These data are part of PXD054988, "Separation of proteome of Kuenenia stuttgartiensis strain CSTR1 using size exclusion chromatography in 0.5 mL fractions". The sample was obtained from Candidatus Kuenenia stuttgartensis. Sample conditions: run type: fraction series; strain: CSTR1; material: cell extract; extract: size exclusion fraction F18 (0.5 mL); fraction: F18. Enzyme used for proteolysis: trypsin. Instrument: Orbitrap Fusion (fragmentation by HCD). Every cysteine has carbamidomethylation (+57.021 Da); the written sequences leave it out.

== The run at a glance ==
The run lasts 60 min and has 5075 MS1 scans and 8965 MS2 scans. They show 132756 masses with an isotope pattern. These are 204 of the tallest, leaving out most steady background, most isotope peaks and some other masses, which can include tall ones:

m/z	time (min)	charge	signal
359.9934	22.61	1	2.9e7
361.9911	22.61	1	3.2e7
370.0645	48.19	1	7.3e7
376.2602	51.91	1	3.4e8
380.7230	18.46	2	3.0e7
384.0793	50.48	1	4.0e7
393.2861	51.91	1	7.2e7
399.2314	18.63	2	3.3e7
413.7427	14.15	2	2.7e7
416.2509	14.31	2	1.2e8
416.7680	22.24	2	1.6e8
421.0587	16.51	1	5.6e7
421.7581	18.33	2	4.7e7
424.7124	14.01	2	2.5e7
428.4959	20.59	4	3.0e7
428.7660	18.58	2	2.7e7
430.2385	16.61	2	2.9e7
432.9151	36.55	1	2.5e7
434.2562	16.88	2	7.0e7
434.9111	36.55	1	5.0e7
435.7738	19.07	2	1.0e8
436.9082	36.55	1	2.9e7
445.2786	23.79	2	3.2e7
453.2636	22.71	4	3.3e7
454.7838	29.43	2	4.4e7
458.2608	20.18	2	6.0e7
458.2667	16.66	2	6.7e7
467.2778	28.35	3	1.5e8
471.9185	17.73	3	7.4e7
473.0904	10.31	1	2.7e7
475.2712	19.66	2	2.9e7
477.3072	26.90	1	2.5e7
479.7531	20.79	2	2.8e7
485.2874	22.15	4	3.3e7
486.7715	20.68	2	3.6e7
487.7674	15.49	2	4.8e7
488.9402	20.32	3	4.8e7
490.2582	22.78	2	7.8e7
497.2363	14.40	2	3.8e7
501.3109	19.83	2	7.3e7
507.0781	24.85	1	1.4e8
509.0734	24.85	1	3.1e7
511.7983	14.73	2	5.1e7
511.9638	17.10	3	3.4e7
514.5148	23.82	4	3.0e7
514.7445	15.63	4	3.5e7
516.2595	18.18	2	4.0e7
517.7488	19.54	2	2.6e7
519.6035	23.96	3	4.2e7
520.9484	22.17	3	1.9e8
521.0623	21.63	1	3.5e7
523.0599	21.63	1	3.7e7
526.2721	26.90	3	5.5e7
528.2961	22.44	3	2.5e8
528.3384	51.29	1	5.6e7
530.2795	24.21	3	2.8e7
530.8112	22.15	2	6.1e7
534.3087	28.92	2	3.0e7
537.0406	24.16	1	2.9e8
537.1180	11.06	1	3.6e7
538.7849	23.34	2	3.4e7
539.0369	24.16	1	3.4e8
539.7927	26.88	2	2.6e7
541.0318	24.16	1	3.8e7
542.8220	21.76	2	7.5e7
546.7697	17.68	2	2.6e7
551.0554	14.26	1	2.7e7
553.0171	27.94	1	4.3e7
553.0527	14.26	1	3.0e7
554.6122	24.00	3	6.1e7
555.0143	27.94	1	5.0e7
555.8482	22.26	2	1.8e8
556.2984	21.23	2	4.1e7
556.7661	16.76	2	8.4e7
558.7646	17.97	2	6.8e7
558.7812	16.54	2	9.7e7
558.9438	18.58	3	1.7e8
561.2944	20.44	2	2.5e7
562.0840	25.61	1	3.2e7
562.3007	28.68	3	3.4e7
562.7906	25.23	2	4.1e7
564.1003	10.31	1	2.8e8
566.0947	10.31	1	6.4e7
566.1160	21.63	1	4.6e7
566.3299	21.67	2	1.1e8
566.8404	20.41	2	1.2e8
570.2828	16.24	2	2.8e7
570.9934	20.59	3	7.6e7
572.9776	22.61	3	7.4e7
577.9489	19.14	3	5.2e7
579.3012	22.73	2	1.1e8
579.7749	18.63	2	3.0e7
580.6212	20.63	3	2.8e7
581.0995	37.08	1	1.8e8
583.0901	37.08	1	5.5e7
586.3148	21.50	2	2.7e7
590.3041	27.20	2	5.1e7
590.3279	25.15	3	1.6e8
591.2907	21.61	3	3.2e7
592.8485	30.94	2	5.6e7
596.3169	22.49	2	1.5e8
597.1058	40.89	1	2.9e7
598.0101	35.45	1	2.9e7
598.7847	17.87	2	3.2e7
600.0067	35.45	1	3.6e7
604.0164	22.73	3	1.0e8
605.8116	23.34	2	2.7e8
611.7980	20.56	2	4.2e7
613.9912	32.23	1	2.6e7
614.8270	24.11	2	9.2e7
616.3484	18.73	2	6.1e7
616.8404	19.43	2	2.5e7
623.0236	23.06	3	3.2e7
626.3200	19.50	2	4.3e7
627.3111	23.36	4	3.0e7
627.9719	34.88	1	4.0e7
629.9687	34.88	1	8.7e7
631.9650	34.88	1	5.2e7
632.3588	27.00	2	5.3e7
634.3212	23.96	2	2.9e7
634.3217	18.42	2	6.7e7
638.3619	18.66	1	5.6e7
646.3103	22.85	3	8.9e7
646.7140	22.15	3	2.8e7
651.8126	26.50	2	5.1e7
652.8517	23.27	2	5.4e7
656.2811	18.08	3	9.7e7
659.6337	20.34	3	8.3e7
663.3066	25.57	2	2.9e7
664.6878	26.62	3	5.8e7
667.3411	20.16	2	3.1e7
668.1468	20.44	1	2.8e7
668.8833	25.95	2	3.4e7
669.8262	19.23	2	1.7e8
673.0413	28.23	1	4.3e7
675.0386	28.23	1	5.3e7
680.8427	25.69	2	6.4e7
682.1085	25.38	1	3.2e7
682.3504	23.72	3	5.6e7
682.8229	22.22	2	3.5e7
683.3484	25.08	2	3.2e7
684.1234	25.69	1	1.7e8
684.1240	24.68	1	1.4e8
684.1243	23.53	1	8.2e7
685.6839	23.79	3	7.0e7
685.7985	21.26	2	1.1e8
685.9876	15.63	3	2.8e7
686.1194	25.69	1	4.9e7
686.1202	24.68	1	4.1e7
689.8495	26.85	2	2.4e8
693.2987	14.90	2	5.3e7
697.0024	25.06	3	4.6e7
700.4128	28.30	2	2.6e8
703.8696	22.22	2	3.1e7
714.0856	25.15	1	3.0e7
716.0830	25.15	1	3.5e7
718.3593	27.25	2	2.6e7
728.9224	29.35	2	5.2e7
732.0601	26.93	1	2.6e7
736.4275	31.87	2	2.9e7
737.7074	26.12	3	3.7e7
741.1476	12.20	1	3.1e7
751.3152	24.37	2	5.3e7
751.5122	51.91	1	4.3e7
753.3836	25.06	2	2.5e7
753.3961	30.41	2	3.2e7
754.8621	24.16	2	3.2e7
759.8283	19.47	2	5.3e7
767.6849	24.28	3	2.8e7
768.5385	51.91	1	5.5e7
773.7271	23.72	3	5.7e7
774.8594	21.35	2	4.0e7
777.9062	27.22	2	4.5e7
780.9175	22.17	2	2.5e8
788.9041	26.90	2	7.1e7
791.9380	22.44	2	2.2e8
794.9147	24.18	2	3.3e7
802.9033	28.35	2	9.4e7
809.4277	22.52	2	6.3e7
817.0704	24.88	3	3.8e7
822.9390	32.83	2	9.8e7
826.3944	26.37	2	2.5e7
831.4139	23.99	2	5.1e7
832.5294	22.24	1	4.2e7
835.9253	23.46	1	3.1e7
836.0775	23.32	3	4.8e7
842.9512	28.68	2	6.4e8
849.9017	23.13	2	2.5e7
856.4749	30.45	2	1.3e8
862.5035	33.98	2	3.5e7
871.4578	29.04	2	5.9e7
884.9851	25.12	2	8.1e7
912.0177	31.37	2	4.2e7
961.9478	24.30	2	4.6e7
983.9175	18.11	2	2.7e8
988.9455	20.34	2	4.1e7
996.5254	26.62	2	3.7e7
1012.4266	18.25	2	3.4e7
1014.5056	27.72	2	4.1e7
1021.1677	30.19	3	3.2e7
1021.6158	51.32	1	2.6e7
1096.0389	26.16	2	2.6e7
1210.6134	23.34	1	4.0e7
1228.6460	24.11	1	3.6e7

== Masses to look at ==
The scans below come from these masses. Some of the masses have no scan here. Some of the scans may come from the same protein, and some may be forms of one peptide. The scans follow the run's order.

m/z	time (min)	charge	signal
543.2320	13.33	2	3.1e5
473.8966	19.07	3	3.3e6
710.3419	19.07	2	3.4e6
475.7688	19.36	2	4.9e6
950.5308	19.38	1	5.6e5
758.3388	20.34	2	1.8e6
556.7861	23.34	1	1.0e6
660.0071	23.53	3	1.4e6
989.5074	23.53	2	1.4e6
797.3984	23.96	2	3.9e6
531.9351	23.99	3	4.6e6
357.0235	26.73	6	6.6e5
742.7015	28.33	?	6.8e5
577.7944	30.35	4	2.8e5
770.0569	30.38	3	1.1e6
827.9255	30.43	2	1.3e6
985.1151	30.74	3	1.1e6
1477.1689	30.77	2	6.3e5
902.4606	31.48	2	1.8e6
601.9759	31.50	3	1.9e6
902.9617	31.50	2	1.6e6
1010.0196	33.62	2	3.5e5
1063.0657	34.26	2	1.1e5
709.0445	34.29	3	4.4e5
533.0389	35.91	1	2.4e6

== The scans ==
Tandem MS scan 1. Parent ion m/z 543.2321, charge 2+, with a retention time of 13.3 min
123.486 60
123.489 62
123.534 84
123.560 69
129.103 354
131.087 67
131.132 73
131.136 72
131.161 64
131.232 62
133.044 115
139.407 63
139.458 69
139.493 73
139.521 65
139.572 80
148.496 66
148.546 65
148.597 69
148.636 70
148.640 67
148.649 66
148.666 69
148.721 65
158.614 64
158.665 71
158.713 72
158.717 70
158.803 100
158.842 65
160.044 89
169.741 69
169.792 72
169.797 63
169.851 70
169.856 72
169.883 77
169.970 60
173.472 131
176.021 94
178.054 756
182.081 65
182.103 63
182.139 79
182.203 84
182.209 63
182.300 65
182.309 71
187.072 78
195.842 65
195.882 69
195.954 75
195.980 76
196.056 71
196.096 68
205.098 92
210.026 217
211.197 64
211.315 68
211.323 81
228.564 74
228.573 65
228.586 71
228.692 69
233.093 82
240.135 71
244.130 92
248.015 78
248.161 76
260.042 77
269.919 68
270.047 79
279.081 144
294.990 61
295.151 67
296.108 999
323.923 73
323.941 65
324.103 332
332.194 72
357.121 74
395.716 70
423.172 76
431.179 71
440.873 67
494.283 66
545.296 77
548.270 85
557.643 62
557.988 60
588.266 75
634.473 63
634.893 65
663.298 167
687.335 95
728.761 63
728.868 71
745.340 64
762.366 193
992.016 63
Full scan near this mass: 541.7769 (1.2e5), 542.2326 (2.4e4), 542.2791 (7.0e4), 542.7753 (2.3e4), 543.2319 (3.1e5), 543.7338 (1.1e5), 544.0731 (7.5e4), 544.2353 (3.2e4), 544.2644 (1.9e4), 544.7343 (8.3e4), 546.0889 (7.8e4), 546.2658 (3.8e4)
Assignment: CYVDTDKQG (low)
Ion assignments: 296.108 a2+, 324.103 b2+, 762.366 y7+, 663.298 y6+, 133.044 a1+, 548.270 y5+, 187.072 y2-NH3+, 423.172 b3+, 332.194 y3+, 431.179 int. VDTD, 745.340 y7-NH3+

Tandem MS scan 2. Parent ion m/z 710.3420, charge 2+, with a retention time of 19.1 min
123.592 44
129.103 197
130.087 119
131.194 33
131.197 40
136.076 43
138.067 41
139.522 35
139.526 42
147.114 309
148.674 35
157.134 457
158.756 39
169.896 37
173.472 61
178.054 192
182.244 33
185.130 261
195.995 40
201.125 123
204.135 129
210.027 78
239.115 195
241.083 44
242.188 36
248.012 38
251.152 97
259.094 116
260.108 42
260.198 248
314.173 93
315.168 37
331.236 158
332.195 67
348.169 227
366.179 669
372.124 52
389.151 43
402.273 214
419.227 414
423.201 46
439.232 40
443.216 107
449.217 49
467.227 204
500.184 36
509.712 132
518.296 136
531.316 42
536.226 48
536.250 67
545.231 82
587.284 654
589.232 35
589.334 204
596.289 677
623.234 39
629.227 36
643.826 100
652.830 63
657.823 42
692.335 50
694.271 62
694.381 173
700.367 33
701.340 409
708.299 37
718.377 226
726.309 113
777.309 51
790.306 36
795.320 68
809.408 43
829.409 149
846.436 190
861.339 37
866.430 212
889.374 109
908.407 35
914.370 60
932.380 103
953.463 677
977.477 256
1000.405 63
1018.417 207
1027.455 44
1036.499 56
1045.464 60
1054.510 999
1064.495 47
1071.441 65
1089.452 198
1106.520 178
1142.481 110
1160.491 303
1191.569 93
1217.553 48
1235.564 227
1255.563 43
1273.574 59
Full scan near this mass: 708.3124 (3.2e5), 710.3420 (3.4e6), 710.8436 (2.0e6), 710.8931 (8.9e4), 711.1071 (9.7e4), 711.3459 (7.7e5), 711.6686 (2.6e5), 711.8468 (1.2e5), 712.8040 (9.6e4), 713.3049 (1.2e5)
Assignment: DLHTSGDYEAALK (high)
Ion assignments: 1054.510 y10+, 596.289 y11++, 953.463 y9+, 366.179 b3+, 587.284 y11-H2O++, 157.134 int. AL-CO, 701.340 p-H2O++, 147.114 y1+, 1160.491 b11+, 185.130 int. AL, 260.198 y2+, 348.169 b3-H2O+, 402.273 y4+, 866.430 y8+, 1018.417 b9+, 467.227 b4+, 1089.452 b10+, 129.103 y1-H2O+, 239.115 int. HT, 694.381 y6+, 331.236 y3+, 509.712 b9++, 201.125 a2+, 130.087 y1-NH3+, 726.309 b7+, 1142.481 b11-H2O+, 889.374 b8+, 643.826 y12-H2O++, 251.152 int. LH, 1191.569 y11+, 545.231 b10++, 536.250 b5-H2O+, 1071.441 b10-H2O+, 652.830 y12++, 1000.405 b9-H2O+, 1273.574 b12+, 1036.499 y10-H2O+, 449.217 b4-H2O+, 536.226 b10-H2O++, 136.076 Y immonium, 1255.563 b12-H2O+, 809.408 y7+, 531.316 y5+, 439.232 a4+, 708.299 b7-H2O+, 242.188 y2-H2O+

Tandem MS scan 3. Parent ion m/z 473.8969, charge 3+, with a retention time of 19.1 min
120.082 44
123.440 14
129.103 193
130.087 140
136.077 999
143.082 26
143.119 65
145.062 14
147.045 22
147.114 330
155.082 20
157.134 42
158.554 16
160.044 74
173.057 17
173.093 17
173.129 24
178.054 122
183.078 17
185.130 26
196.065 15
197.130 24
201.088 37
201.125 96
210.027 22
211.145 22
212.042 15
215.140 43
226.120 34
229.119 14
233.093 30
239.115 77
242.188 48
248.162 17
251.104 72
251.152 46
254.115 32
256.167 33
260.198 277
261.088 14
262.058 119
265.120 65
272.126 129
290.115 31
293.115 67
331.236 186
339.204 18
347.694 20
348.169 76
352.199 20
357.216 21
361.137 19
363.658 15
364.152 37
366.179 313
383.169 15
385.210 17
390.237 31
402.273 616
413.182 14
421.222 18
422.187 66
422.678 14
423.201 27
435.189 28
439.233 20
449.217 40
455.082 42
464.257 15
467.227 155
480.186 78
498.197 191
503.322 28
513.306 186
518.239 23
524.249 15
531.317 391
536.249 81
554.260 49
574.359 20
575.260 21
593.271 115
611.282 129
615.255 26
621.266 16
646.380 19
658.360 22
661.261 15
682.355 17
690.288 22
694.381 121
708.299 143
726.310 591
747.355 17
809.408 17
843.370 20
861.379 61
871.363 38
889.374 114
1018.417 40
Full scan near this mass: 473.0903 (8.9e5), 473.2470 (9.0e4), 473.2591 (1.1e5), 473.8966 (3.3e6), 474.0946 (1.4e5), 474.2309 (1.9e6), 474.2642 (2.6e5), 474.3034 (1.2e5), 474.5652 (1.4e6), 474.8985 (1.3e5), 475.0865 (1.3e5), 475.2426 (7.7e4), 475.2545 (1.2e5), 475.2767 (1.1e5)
Same neutral mass as scan 2, at another charge and at about the same time. The peaks in common include that scan's b9+, y1+, y2+, y3+, y4+, y5+, y6+ and y7+.
Assignment: DLHTSGDYEAALK (high)
Ion assignments: 136.077 Y immonium, 402.273 y4+, 726.310 b7+, 531.317 y5+, 147.114 y1+, 366.179 b3+, 260.198 y2+, 129.103 y1-H2O+, 331.236 y3+, 513.306 y5-H2O+, 467.227 b4+, 708.299 b7-H2O+, 130.087 y1-NH3+, 272.126 int. EAA, 611.282 b6+, 694.381 y6+, 593.271 b6-H2O+, 889.374 b8+, 201.125 a2+, 536.249 b5-H2O+, 239.115 int. HT, 348.169 b3-H2O+, 293.115 int. YE, 265.120 int. YE-CO, 861.379 a8+, 554.260 b5+, 242.188 y2-H2O+, 251.152 int. LH, 157.134 int. AL-CO, 449.217 b4-H2O+, 1018.417 b9+, 871.363 b8-H2O+, 201.088 int. EA, 364.152 int. YEA, 256.167 int. AAL, 254.115 int. EAA-H2O, 435.189 int. YEAA, 143.082 int. AA, 185.130 int. AL, 439.233 a4+, 347.694 y6++, 352.199 int. LHT, 361.137 int. TSGD, 385.210 int. EAAL, 173.057 int. GD, 173.093 int. EA-CO, 183.078 int. EA-H2O, 809.408 y7+, 363.658 b7++, 383.169 int. HTSG, 145.062 int. SG, 229.119 b2+

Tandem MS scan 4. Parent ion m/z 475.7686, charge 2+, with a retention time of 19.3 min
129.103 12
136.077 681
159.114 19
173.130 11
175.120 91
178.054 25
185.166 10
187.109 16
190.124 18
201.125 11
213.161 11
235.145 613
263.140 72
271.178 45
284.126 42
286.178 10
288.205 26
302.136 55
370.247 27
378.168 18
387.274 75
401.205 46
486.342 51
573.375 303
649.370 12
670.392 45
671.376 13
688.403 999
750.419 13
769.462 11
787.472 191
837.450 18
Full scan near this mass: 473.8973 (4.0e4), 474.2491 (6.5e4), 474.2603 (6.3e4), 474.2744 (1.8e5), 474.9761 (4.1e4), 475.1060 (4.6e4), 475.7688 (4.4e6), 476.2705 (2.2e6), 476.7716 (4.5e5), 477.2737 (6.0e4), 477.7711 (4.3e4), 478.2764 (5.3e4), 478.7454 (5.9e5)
Assignment: YVDSVVIR (high)
Ion assignments: 688.403 y6+, 136.077 Y immonium, 235.145 a2+, 573.375 y5+, 787.472 y7+, 175.120 y1+, 387.274 y3+, 263.140 b2+, 302.136 int. VDS, 486.342 y4+, 401.205 int. VDSV, 271.178 y2-NH3+, 670.392 y6-H2O+, 284.126 int. VDS-H2O, 370.247 y3-NH3+, 288.205 y2+, 159.114 int. SV-CO, 378.168 b3+, 187.109 int. SV, 671.376 y6-NH3+, 213.161 int. VI, 769.462 y7-H2O+, 185.166 int. VI-CO, 286.178 int. SVV

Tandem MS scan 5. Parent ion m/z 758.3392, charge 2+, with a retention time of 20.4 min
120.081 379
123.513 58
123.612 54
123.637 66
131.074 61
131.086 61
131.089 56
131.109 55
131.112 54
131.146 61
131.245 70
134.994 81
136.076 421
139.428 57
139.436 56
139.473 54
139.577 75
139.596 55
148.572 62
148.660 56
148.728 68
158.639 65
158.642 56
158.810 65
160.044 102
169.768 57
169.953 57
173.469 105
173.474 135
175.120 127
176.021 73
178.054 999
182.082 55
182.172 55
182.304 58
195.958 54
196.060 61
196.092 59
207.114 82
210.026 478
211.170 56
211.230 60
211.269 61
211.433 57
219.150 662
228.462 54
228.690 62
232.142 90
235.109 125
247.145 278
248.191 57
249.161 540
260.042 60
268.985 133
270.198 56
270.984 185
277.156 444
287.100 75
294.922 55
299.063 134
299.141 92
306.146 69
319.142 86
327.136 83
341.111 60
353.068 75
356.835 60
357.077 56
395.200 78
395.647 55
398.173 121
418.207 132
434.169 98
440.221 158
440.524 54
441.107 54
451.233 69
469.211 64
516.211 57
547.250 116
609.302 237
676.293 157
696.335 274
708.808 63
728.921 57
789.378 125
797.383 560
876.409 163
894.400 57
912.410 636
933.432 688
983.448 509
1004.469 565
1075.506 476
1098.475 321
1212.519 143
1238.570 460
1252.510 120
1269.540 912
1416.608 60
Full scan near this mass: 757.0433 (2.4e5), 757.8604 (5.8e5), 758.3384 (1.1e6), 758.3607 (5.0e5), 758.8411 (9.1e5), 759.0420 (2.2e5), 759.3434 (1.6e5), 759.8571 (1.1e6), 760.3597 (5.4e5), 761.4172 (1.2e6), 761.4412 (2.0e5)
Assignment: VFGNDADTSGTFER (high)
Ion assignments: 1269.540 y12+, 219.150 a2+, 912.410 y8+, 797.383 y7+, 983.448 y9+, 120.081 F immonium, 1098.475 y10+, 247.145 b2+, 696.335 y6+, 609.302 y5+, 1212.519 b12+, 418.207 b4+, 175.120 y1+, 1252.510 y12-NH3+, 434.169 int. FGND, 319.142 int. FGN, 287.100 int. GND, 306.146 int. GTF, 451.233 y3+, 708.808 y13++, 1416.608 y13+, 516.211 b5-NH3+, 894.400 y8-H2O+

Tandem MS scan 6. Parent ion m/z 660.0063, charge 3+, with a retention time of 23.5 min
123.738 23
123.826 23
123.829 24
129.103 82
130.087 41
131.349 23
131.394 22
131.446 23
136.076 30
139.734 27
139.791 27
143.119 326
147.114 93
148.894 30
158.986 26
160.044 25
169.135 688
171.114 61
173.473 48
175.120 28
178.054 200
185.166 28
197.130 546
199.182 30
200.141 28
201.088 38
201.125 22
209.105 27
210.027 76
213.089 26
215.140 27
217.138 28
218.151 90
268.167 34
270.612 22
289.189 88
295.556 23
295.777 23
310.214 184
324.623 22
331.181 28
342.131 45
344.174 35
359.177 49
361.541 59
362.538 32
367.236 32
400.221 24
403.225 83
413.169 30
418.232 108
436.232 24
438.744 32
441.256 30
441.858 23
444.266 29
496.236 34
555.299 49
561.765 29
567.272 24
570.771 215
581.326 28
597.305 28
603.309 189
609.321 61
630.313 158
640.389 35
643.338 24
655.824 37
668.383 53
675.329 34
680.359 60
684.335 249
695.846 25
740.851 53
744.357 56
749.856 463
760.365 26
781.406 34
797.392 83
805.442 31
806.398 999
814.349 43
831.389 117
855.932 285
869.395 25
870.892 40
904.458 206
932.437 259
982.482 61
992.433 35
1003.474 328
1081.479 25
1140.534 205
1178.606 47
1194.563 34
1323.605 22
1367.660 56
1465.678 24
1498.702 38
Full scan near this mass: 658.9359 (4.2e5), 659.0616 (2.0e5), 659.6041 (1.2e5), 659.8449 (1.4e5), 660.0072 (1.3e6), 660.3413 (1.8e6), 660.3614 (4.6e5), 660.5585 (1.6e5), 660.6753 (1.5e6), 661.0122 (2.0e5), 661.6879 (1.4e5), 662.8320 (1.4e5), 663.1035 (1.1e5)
Assignment: GIPVIMGGIHATSNPDEAAK (high)
Ion assignments: 806.398 y16++, 169.135 int. PV-CO, 197.130 int. PV, 749.856 y15++, 1003.474 y10+, 143.119 a2+, 855.932 y17++, 932.437 y9+, 684.335 y14++, 570.771 y11++, 904.458 y18++, 1140.534 y11+, 603.309 y18+++, 310.214 int. IPV, 630.313 y6+, 831.389 y8+, 418.232 y4+, 147.114 y1+, 218.151 y2+, 289.189 y3+, 797.392 y16-H2O++, 129.103 y1-H2O+, 171.114 b2+, 744.357 y7+, 1367.660 y14+, 740.851 y15-H2O++, 668.383 b7+, 555.299 int. PVIMGG, 359.177 int. IMGG, 342.131 int. PDE, 130.087 y1-NH3+, 201.088 int. EA, 1498.702 y15+, 655.824 y13++, 640.389 a7+, 268.167 b3+, 675.329 y14-H2O++, 367.236 b4+, 413.169 int. PDEA, 441.256 int. PVIM, 561.765 y11-H2O++, 200.141 y2-H2O+, 209.105 int. HA, 213.089 int. PD, 400.221 y4-H2O+, 201.125 y2-NH3+

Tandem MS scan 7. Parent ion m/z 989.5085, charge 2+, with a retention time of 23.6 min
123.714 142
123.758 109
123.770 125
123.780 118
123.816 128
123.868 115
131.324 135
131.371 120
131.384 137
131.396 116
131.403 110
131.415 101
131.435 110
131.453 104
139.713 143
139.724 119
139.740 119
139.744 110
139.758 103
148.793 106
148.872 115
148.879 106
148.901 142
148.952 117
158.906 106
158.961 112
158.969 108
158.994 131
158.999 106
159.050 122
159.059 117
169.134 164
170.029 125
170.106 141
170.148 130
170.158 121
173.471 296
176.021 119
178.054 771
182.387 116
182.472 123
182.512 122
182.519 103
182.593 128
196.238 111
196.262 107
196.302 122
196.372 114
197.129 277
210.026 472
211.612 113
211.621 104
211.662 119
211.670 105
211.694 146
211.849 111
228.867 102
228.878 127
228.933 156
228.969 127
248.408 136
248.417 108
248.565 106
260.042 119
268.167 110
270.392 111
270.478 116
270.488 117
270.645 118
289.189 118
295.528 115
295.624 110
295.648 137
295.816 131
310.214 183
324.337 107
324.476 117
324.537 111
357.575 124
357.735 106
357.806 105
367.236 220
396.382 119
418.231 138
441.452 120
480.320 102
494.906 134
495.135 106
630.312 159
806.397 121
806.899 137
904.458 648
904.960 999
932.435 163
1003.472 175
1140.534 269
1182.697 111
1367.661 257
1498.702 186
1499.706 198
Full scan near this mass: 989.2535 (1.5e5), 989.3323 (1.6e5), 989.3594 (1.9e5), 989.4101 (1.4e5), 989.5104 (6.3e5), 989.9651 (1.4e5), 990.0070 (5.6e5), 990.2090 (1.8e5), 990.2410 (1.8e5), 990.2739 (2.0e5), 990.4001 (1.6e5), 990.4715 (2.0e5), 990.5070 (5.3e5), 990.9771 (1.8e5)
The same neutral mass as scan 6, at another charge and at about the same time. Shared peaks include scan 6's y6+, y9+, y10+, y11+, y14+, y15+, y16++ and y18++.
Assignment: GIPVIMGGIHATSNPDEAAK (high)
Ion assignments: 904.960 y18++ iso1, 904.458 y18++, 1140.534 y11+, 1367.661 y14+, 367.236 b4+, 1499.706 y15+ iso1, 1498.702 y15+, 1003.472 y10+, 932.435 y9+, 630.312 y6+, 418.231 y4+, 806.899 y16++ iso1, 806.397 y16++, 289.189 y3+, 268.167 b3+, 480.320 b5+

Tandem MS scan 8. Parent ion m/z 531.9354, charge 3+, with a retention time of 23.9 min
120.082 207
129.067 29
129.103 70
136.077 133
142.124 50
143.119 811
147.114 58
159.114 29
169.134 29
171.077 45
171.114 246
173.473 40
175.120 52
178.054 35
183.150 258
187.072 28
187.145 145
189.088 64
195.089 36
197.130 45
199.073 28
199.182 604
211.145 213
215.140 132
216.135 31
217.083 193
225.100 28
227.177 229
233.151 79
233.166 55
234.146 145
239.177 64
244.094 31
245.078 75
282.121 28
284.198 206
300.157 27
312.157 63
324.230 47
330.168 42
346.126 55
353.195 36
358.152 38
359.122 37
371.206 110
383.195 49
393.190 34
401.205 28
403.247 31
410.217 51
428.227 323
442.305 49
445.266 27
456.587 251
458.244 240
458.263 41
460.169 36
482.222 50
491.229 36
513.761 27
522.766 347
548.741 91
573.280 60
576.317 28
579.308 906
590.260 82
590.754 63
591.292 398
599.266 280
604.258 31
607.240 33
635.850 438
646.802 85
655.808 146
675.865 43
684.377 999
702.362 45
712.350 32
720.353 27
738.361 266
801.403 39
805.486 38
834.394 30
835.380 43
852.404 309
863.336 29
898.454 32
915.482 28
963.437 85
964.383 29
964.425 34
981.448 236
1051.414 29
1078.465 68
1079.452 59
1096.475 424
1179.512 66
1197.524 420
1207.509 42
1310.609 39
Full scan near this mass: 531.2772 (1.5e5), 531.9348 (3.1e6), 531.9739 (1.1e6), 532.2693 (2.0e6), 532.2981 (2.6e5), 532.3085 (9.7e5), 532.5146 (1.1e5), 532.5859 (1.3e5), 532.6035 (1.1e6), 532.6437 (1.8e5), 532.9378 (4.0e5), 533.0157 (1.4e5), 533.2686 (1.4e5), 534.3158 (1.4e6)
Assignment: GLILTDENFYGHSK (high)
Ion assignments: 143.119 a2+, 199.182 int. LI-CO, 1096.475 y9+, 1197.524 y10+, 591.292 y5+, 428.227 y4+, 852.404 y7+, 599.266 y10++, 738.361 y6+, 171.114 b2+, 981.448 y8+, 227.177 int. LI, 120.082 F immonium, 284.198 b3+, 217.083 int. TD, 655.808 y11++, 187.145 int. LT-CO, 234.146 y2+, 136.077 Y immonium, 215.140 int. LT, 371.206 y3+, 548.741 y9++, 963.437 y8-H2O+, 646.802 y11-H2O++, 590.260 y10-H2O++, 245.078 int. DE, 129.103 y1-H2O+, 1078.465 y9-H2O+, 1179.512 y10-H2O+, 189.088 int. TD-CO, 590.754 y10-NH3++, 312.157 int. LTD-H2O, 573.280 y5-H2O+, 1079.452 y9-NH3+, 147.114 y1+, 346.126 int. TDE, 410.217 y4-H2O+, 482.222 y8-H2O++, 197.130 int. LT-H2O, 835.380 y7-NH3+, 330.168 int. LTD, 1310.609 y11+, 358.152 int. YGH, 359.122 int. DEN, 353.195 y3-H2O+, 460.169 int. TDEN, 491.229 y8++, 195.089 int. GH, 964.425 y8-NH3+, 712.350 y12++, 244.094 int. EN, 216.135 y2-H2O+, 834.394 y7-H2O+, 225.100 int. HS, 199.073 int. TD-H2O, 282.121 int. GHS, 720.353 y6-H2O+

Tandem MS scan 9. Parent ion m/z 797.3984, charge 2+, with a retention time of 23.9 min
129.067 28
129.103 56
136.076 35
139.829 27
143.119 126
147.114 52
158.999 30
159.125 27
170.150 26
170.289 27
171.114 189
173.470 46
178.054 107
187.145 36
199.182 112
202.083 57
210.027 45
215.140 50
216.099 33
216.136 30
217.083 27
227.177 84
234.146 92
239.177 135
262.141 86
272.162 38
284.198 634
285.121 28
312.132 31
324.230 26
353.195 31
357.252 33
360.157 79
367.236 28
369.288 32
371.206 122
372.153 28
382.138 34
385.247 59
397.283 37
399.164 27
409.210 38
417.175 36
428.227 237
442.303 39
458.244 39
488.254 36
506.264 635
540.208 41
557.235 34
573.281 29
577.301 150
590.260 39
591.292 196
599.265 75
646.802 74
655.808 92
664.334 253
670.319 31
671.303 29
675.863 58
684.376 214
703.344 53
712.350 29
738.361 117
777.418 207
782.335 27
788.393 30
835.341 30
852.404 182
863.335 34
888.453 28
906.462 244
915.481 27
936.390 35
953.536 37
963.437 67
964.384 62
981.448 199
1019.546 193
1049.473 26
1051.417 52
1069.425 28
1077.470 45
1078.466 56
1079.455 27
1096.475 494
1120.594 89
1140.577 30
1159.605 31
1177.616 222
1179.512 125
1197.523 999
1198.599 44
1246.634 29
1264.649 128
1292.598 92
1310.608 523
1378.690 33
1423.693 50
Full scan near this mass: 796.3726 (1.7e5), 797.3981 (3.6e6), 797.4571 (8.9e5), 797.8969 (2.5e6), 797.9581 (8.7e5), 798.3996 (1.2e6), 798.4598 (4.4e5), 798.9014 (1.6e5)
Same neutral mass as scan 8, in a different charge state and at about the same time. The peaks in common include scan 8's y7+, y8+, y9+, y10+, y10++, y11+, y11++ and y12++.
Assignment: GLILTDENFYGHSK (high)
Ion assignments: 1197.523 y10+, 284.198 b3+, 1310.608 y11+, 1096.475 y9+, 428.227 y4+, 981.448 y8+, 591.292 y5+, 171.114 b2+, 852.404 y7+, 143.119 a2+, 1179.512 y10-H2O+, 371.206 y3+, 738.361 y6+, 199.182 int. LI-CO, 1292.598 y11-H2O+, 655.808 y11++, 234.146 y2+, 227.177 int. LI, 599.265 y10++, 646.802 y11-H2O++, 963.437 y8-H2O+, 1078.466 y9-H2O+, 129.103 y1-H2O+, 703.344 y12-H2O++, 147.114 y1+, 1423.693 y12+, 215.140 int. LT, 590.260 y10-H2O++, 397.283 b4+, 187.145 int. LT-CO, 136.076 Y immonium, 369.288 a4+, 353.195 y3-H2O+, 788.393 p-H2O++, 216.136 y2-H2O+, 573.281 y5-H2O+, 712.350 y12++, 217.083 int. TD, 1079.455 y9-NH3+

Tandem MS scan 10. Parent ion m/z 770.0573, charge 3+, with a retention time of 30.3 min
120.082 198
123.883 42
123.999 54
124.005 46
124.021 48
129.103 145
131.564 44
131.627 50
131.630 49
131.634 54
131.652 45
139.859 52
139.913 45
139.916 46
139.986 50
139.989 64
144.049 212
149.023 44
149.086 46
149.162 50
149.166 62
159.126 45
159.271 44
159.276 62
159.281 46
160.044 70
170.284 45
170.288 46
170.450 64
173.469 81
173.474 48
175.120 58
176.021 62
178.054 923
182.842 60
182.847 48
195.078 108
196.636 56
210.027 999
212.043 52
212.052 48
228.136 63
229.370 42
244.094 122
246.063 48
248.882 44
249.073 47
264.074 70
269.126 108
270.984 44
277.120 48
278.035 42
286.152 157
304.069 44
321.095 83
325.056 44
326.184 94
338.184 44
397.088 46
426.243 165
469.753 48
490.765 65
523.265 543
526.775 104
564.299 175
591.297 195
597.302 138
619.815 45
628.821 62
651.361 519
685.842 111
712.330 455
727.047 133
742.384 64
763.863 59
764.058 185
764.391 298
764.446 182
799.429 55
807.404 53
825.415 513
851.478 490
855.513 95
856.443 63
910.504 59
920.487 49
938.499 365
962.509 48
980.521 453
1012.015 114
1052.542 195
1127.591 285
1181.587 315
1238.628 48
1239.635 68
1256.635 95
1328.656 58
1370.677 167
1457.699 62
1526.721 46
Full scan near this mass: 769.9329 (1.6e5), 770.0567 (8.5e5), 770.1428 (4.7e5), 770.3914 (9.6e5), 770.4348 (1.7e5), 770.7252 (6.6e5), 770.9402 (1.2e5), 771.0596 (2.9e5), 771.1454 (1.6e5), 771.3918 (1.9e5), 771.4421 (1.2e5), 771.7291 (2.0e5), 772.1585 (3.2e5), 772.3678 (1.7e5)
Assignment: ERPVDDILNEFESIKGQYR (high)
Ion assignments: 523.265 y4+, 651.361 y5+, 825.415 b7+, 851.478 y7+, 712.330 b6+, 980.521 y8+, 938.499 b8+, 1181.587 b10+, 764.391 p-NH3+++, 1127.591 y9+, 120.082 F immonium, 591.297 b10++, 1052.542 b9+, 764.058 p-H2O+++, 764.446 y6+, 564.299 y9++, 1370.677 y11+, 426.243 y7++, 286.152 b2+, 597.302 b5+, 727.047 y18+++, 244.094 int. NE, 1012.015 y17++, 685.842 y11++, 269.126 b2-NH3+, 526.775 b9++, 1256.635 y10+, 326.184 y5++, 1239.635 y10-H2O+ iso1, 490.765 y8++, 742.384 y12++, 228.136 int. LN, 856.443 y14++, 628.821 y10++, 1457.699 b12+, 763.863 b13-H2O++, 910.504 a8+, 1328.656 b11+, 175.120 y1+, 807.404 b7-H2O+, 920.487 b8-H2O+, 277.120 int. EF, 469.753 b8++, 1238.628 y10-H2O+, 962.509 y8-H2O+, 1526.721 b13-H2O+, 619.815 y10-H2O++, 338.184 y2+

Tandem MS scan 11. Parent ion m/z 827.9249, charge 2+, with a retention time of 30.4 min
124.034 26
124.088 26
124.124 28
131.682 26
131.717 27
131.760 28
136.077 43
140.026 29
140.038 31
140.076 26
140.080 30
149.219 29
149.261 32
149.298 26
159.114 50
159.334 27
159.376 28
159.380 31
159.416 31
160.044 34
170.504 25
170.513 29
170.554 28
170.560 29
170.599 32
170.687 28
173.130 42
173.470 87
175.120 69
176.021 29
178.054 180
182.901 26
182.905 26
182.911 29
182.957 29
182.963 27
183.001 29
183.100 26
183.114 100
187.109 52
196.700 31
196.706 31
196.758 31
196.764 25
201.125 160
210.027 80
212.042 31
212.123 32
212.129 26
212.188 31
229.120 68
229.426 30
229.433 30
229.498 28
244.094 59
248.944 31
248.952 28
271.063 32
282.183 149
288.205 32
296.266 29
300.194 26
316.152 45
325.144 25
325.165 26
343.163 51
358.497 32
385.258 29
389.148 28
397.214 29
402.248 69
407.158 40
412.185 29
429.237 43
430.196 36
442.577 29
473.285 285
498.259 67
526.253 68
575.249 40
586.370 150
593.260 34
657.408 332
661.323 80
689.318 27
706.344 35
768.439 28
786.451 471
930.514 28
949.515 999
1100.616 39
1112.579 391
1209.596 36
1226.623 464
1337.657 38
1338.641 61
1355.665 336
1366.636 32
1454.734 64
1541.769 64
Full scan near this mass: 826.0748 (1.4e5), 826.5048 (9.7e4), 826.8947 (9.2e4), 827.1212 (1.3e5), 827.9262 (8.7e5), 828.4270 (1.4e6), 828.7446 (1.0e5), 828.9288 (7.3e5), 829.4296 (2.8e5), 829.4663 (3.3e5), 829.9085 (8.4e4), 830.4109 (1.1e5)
Assignment: ISVENYYEAIANIR (high)
Ion assignments: 949.515 y8+, 786.451 y7+, 1226.623 y10+, 1112.579 y9+, 1355.665 y11+, 657.408 y6+, 473.285 y4+, 201.125 b2+, 586.370 y5+, 282.183 b3-H2O+, 183.114 b2-H2O+, 175.120 y1+, 402.248 y3+, 526.253 b5-NH3+, 229.120 int. VE, 1541.769 y13+, 1454.734 y12+, 1338.641 y11-NH3+, 244.094 int. EN, 187.109 int. SV, 343.163 int. VEN, 159.114 int. SV-CO, 316.152 int. SVE, 136.077 Y immonium, 429.237 b4+, 173.130 a2+, 407.158 int. ENY, 1337.657 y11-H2O+, 1209.596 y10-NH3+, 430.196 int. SVEN, 706.344 b6+, 288.205 y2+, 389.148 int. ENY-H2O, 768.439 y7-H2O+, 689.318 b6-NH3+, 300.194 b3+

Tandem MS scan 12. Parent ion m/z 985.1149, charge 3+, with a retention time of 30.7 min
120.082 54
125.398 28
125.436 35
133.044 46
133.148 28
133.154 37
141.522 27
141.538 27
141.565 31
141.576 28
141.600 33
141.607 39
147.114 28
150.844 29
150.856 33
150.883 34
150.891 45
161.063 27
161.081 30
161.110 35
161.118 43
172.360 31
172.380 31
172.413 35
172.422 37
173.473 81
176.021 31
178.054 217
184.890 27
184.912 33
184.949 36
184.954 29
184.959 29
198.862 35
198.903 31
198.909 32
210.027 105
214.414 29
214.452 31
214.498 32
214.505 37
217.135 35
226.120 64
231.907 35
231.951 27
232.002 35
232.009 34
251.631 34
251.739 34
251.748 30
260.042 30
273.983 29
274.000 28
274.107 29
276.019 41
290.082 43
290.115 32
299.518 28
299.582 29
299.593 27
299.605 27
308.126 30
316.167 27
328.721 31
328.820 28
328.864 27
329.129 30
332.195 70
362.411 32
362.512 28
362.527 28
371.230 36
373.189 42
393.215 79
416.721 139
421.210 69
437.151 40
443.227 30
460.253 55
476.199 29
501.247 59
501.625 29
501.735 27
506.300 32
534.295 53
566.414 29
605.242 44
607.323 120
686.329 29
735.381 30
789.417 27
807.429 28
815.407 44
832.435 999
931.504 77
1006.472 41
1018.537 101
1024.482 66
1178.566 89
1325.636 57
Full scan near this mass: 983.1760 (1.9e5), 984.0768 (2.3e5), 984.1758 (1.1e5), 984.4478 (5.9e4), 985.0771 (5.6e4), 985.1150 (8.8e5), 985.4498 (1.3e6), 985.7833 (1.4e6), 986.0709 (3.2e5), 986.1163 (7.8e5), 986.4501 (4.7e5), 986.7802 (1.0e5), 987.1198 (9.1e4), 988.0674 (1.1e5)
Assignment: YSGIITTAGCPFACEFCSVPQFQGQK (high)
Ion assignments: 832.435 y7+, 416.721 y7++, 607.323 y5+, 1018.537 y9+, 1178.566 y10+, 393.215 a4+, 931.504 y8+, 332.195 y3+, 421.210 b4+, 1024.482 b10+, 226.120 int. PQ, 501.247 int. PQFQ, 1325.636 y11+, 460.253 y4+, 120.082 F immonium, 534.295 b5+, 133.044 C(cam) immonium, 815.407 y7-NH3+, 605.242 int. PFACE, 290.082 int. CE, 373.189 int. PQF, 1006.472 b10-H2O+, 437.151 int. CEF, 371.230 int. SGII, 506.300 a5+, 290.115 b3-H2O+, 308.126 b3+, 735.381 y6+, 443.227 y4-NH3+, 476.199 int. CPFA, 686.329 int. PQFQGQ, 807.429 b8+, 147.114 y1+, 316.167 int. PFA, 789.417 b8-H2O+

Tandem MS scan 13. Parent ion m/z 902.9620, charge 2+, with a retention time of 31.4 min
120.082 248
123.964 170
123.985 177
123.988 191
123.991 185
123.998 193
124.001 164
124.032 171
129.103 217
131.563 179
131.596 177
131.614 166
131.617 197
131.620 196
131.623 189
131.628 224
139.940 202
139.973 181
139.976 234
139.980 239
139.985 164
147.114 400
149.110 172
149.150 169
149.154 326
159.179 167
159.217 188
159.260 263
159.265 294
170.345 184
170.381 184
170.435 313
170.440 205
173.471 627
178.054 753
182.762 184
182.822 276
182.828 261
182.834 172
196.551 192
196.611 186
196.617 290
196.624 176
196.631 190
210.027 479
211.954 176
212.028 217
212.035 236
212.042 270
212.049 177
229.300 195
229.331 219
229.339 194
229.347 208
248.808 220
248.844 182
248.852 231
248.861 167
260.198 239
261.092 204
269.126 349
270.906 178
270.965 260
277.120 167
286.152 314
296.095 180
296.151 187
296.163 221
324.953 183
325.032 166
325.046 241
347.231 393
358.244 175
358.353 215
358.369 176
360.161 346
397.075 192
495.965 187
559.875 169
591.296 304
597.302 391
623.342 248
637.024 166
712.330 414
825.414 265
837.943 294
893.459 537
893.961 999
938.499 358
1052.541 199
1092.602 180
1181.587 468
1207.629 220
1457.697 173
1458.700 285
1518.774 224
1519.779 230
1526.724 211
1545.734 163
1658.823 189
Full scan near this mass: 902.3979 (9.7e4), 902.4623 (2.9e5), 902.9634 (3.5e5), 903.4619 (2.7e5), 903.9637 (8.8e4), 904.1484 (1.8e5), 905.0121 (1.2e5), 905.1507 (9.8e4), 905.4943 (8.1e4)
Assignment: ERPVDDILNEFESIK isolated at M+1 (high)
Ion assignments: 893.961 p-H2O++ iso1, 893.459 p-H2O++, 1181.587 b10+, 712.330 b6+, 147.114 y1+, 347.231 y3+, 597.302 b5+, 938.499 b8+, 269.126 b2-NH3+, 286.152 b2+, 591.296 b10++, 837.943 y14++, 1458.700 b12+ iso1, 825.414 b7+, 623.342 y5+, 120.082 F immonium, 260.198 y2+, 1519.779 y13+ iso1, 1518.774 y13+, 1207.629 y10+, 129.103 y1-H2O+, 1526.724 b13-H2O+, 1052.541 b9+, 1092.602 y9+, 1457.697 b12+

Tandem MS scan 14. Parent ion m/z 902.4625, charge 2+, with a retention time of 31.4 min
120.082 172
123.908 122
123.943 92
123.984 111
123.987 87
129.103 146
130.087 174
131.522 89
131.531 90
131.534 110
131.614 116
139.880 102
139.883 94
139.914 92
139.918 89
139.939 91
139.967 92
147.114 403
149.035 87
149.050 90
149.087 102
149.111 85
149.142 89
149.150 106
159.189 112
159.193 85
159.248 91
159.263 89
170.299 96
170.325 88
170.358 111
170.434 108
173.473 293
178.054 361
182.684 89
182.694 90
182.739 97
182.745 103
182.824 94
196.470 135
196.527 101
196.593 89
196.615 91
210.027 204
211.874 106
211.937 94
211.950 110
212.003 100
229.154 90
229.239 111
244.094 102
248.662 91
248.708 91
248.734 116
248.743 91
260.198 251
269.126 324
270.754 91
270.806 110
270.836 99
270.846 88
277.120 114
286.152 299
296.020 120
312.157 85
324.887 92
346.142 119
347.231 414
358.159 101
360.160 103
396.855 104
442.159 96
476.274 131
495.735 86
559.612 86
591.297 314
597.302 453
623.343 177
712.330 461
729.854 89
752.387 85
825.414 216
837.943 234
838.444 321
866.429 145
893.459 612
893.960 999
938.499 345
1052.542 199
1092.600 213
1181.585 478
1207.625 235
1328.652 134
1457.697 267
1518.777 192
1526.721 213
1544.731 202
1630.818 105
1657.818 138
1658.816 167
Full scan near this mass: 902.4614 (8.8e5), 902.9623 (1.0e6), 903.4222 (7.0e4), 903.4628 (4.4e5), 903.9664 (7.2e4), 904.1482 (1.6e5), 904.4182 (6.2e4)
Against scan 10, the neutral mass is about 504.24 Da lighter. Shared peaks include scan 10's b6+, b7+, b8+, b9+, b10+, b10++, b11+ and b12+. Shifted by that mass: that scan's y6+ to 260.198 (y2+ here), y7+ to 347.231 (y3+ here), y8+ to 476.274 (y4+ here), y9+ to 623.343 (y5+ here), y10+ to 752.387 (y6+ here).
Assignment: ERPVDDILNEFESIK (high)
Ion assignments: 893.960 p-H2O++ iso1, 893.459 p-H2O++, 1181.585 b10+, 712.330 b6+, 597.302 b5+, 347.231 y3+, 147.114 y1+, 938.499 b8+, 269.126 b2-NH3+, 838.444 y14++ iso1, 591.297 b10++, 286.152 b2+, 1457.697 b12+, 260.198 y2+, 1207.625 y10+, 837.943 y14++, 825.414 b7+, 1526.721 b13-H2O+, 1092.600 y9+, 1544.731 b13+, 1052.542 b9+, 1518.777 y13+, 623.343 y5+, 130.087 y1-NH3+, 120.082 F immonium, 1658.816 b14+ iso1, 129.103 y1-H2O+, 866.429 y7+, 1657.818 b14+, 1328.652 b11+, 476.274 y4+, 277.120 int. EF, 244.094 int. NE, 752.387 y6+, 312.157 int. PVD

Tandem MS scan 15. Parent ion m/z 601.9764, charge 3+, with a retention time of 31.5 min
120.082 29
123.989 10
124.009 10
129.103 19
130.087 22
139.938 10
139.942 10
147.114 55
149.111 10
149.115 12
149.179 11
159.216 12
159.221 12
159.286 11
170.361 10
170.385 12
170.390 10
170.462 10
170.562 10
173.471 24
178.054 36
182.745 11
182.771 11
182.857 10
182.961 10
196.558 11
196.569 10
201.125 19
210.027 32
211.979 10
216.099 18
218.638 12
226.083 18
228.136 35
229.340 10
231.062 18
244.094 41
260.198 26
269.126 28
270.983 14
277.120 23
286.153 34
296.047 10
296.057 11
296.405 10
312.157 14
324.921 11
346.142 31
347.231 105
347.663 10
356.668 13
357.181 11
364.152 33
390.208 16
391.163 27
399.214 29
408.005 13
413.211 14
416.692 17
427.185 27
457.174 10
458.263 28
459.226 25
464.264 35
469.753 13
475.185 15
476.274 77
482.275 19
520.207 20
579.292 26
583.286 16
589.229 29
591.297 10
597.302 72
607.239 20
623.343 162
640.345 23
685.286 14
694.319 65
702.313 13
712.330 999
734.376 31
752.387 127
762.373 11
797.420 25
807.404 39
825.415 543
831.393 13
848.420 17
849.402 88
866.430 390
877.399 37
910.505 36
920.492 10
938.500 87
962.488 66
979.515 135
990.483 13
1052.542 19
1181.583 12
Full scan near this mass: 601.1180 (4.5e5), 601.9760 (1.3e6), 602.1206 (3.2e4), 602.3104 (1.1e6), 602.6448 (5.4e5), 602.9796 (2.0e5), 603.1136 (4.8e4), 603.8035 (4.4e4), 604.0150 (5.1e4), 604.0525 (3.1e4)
The same neutral mass as scan 14, at another charge and at about the same time. The peaks in common include scan 14's b10++, y1+, y2+, y3+, y4+, y5+, y6+ and y7+.
Assignment: ERPVDDILNEFESIK (high)
Ion assignments: 712.330 b6+, 825.415 b7+, 866.430 y7+, 623.343 y5+, 979.515 y8+, 752.387 y6+, 347.231 y3+, 849.402 y7-NH3+, 938.500 b8+, 476.274 y4+, 597.302 b5+, 962.488 y8-NH3+, 694.319 b6-H2O+, 147.114 y1+, 244.094 int. NE, 807.404 b7-H2O+, 910.505 a8+, 228.136 int. LN, 464.264 b4-H2O+, 286.153 b2+, 364.152 int. FES, 734.376 y6-H2O+, 346.142 int. FES-H2O, 120.082 F immonium, 458.263 y4-H2O+, 269.126 b2-NH3+, 391.163 int. NEF, 427.185 int. PVDD, 579.292 b5-H2O+, 260.198 y2+, 797.420 a7+, 277.120 int. EF, 130.087 y1-NH3+, 520.207 int. NEFE, 482.275 b4+, 1052.542 b9+, 201.125 int. SI, 129.103 y1-H2O+, 231.062 int. DD, 226.083 int. NE-H2O, 216.099 int. NE-CO, 848.420 y7-H2O+, 413.211 b7++, 312.157 int. PVD, 356.668 b6++, 469.753 b8++, 1181.583 b10+, 357.181 int. LNE, 347.663 b6-H2O++, 591.297 b10++, 920.492 b8-H2O+

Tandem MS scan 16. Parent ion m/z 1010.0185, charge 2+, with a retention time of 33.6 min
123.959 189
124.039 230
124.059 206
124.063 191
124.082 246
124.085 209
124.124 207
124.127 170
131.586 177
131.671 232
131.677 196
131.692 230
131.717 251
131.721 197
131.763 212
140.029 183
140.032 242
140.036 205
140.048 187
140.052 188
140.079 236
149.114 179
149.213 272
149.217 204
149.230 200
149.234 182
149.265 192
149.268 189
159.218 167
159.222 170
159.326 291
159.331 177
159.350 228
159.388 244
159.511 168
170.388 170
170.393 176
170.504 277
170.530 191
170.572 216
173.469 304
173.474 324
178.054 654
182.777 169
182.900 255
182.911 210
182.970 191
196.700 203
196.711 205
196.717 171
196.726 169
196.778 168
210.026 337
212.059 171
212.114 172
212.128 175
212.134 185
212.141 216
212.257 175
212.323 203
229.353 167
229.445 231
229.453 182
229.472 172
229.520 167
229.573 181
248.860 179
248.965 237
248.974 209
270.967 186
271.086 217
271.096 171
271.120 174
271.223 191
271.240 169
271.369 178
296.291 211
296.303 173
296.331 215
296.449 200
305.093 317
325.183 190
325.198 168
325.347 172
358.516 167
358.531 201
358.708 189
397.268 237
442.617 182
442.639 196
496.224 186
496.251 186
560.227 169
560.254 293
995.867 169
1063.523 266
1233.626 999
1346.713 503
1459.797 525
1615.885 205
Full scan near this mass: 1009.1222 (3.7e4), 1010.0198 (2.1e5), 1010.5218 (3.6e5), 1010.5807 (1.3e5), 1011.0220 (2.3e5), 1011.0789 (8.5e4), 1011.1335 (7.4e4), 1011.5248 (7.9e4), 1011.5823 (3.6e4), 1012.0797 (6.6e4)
Assignment: SGCVGVLIGIESIEEESLK (fairly high)
Ion assignments: 1233.626 y11+, 1459.797 y13+, 1346.713 y12+, 305.093 b3+, 560.254 b6+, 1063.523 y9+, 1615.885 y15+

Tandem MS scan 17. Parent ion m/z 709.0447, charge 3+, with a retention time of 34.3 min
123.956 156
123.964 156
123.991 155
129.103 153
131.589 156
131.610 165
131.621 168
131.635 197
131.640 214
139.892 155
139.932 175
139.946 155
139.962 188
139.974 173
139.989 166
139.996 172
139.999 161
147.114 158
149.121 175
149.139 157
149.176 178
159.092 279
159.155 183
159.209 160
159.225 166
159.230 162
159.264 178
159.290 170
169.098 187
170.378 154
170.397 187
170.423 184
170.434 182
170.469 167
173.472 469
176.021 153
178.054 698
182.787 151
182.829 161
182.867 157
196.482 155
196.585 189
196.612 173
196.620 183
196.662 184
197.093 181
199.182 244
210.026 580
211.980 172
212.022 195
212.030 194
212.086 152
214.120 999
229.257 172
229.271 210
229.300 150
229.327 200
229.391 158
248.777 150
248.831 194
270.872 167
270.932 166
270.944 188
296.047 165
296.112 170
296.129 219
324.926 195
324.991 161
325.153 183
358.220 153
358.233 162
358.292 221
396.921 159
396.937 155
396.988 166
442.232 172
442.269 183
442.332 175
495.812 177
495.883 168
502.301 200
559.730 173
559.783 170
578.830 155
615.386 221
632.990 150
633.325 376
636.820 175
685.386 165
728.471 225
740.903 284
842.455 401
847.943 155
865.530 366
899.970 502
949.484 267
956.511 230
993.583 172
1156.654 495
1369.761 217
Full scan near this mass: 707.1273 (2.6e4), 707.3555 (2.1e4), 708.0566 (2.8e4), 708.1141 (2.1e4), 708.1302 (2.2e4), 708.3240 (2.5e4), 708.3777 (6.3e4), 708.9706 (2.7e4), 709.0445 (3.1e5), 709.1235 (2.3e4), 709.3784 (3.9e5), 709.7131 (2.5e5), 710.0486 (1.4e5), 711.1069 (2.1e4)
Assignment: VNLDWQNVYQHLIQNLK (high)
Ion assignments: 214.120 b2+, 899.970 y14++, 1156.654 y9+, 842.455 y13++, 865.530 y7+, 740.903 y12-NH3++, 159.092 W immonium, 956.511 y15++, 728.471 y6+, 615.386 y5+, 1369.761 y11+, 502.301 y4+, 197.093 b2-NH3+, 442.232 b4+, 993.583 y8+, 685.386 y11++, 147.114 y1+, 578.830 y9++, 129.103 y1-H2O+

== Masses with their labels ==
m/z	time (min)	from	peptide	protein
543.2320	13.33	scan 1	CYVDTDKQG (uncertain)	Putative bacteriochlorophyllide d C-8(2)-methyltransferase (Q1Q0N1), if the peptide is right
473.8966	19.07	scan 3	DLHTSGDYEAALK	Putative bacteriochlorophyllide d C-8(2)-methyltransferase (Q1Q0N1)
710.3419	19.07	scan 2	DLHTSGDYEAALK	Putative bacteriochlorophyllide d C-8(2)-methyltransferase (Q1Q0N1)
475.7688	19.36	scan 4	YVDSVVIR	Putative bacteriochlorophyllide d C-8(2)-methyltransferase (Q1Q0N1)
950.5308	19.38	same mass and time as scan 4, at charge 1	YVDSVVIR	Putative bacteriochlorophyllide d C-8(2)-methyltransferase (Q1Q0N1)
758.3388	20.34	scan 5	VFGNDADTSGTFER	Putative bacteriochlorophyllide d C-8(2)-methyltransferase (Q1Q0N1)
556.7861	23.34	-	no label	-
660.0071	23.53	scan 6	GIPVIMGGIHATSNPDEAAK	Putative bacteriochlorophyllide d C-8(2)-methyltransferase (Q1Q0N1)
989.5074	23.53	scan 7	GIPVIMGGIHATSNPDEAAK	Putative bacteriochlorophyllide d C-8(2)-methyltransferase (Q1Q0N1)
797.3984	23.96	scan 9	GLILTDENFYGHSK	Putative bacteriochlorophyllide d C-8(2)-methyltransferase (Q1Q0N1)
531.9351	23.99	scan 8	GLILTDENFYGHSK	Putative bacteriochlorophyllide d C-8(2)-methyltransferase (Q1Q0N1)
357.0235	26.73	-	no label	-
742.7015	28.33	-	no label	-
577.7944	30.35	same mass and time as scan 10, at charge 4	ERPVDDILNEFESIKGQYR	Putative bacteriochlorophyllide d C-8(2)-methyltransferase (Q1Q0N1)
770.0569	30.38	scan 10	ERPVDDILNEFESIKGQYR	Putative bacteriochlorophyllide d C-8(2)-methyltransferase (Q1Q0N1)
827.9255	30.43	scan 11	ISVENYYEAIANIR	Putative bacteriochlorophyllide d C-8(2)-methyltransferase (Q1Q0N1)
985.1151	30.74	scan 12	YSGIITTAGCPFACEFCSVPQFQGQK	Putative bacteriochlorophyllide d C-8(2)-methyltransferase (Q1Q0N1)
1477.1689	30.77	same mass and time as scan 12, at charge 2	YSGIITTAGCPFACEFCSVPQFQGQK	Putative bacteriochlorophyllide d C-8(2)-methyltransferase (Q1Q0N1)
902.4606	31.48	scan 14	ERPVDDILNEFESIK	Putative bacteriochlorophyllide d C-8(2)-methyltransferase (Q1Q0N1)
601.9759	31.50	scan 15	ERPVDDILNEFESIK	Putative bacteriochlorophyllide d C-8(2)-methyltransferase (Q1Q0N1)
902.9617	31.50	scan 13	ERPVDDILNEFESIK isolated at M+1	Putative bacteriochlorophyllide d C-8(2)-methyltransferase (Q1Q0N1)
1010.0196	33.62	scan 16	SGCVGVLIGIESIEEESLK	Putative bacteriochlorophyllide d C-8(2)-methyltransferase (Q1Q0N1)
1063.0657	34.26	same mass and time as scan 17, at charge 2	VNLDWQNVYQHLIQNLK	Putative bacteriochlorophyllide d C-8(2)-methyltransferase (Q1Q0N1)
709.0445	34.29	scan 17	VNLDWQNVYQHLIQNLK	Putative bacteriochlorophyllide d C-8(2)-methyltransferase (Q1Q0N1)
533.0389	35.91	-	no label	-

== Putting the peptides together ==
- Scans 2, 3, 4, 5, 6, 7, 8, 9, 10, 11, 12, 13, 14, 15, 16 and 17: 11 peptides of Putative bacteriochlorophyllide d C-8(2)-methyltransferase (KsCSTR_27570, Q1Q0N1, Kuenenia stuttgartiensis). These scans cover residues 92-119, 169-194, 197-229, 272-290, 300-313, 324-337 and 443-472 of its 493 residues. Scan 1 may belong here too.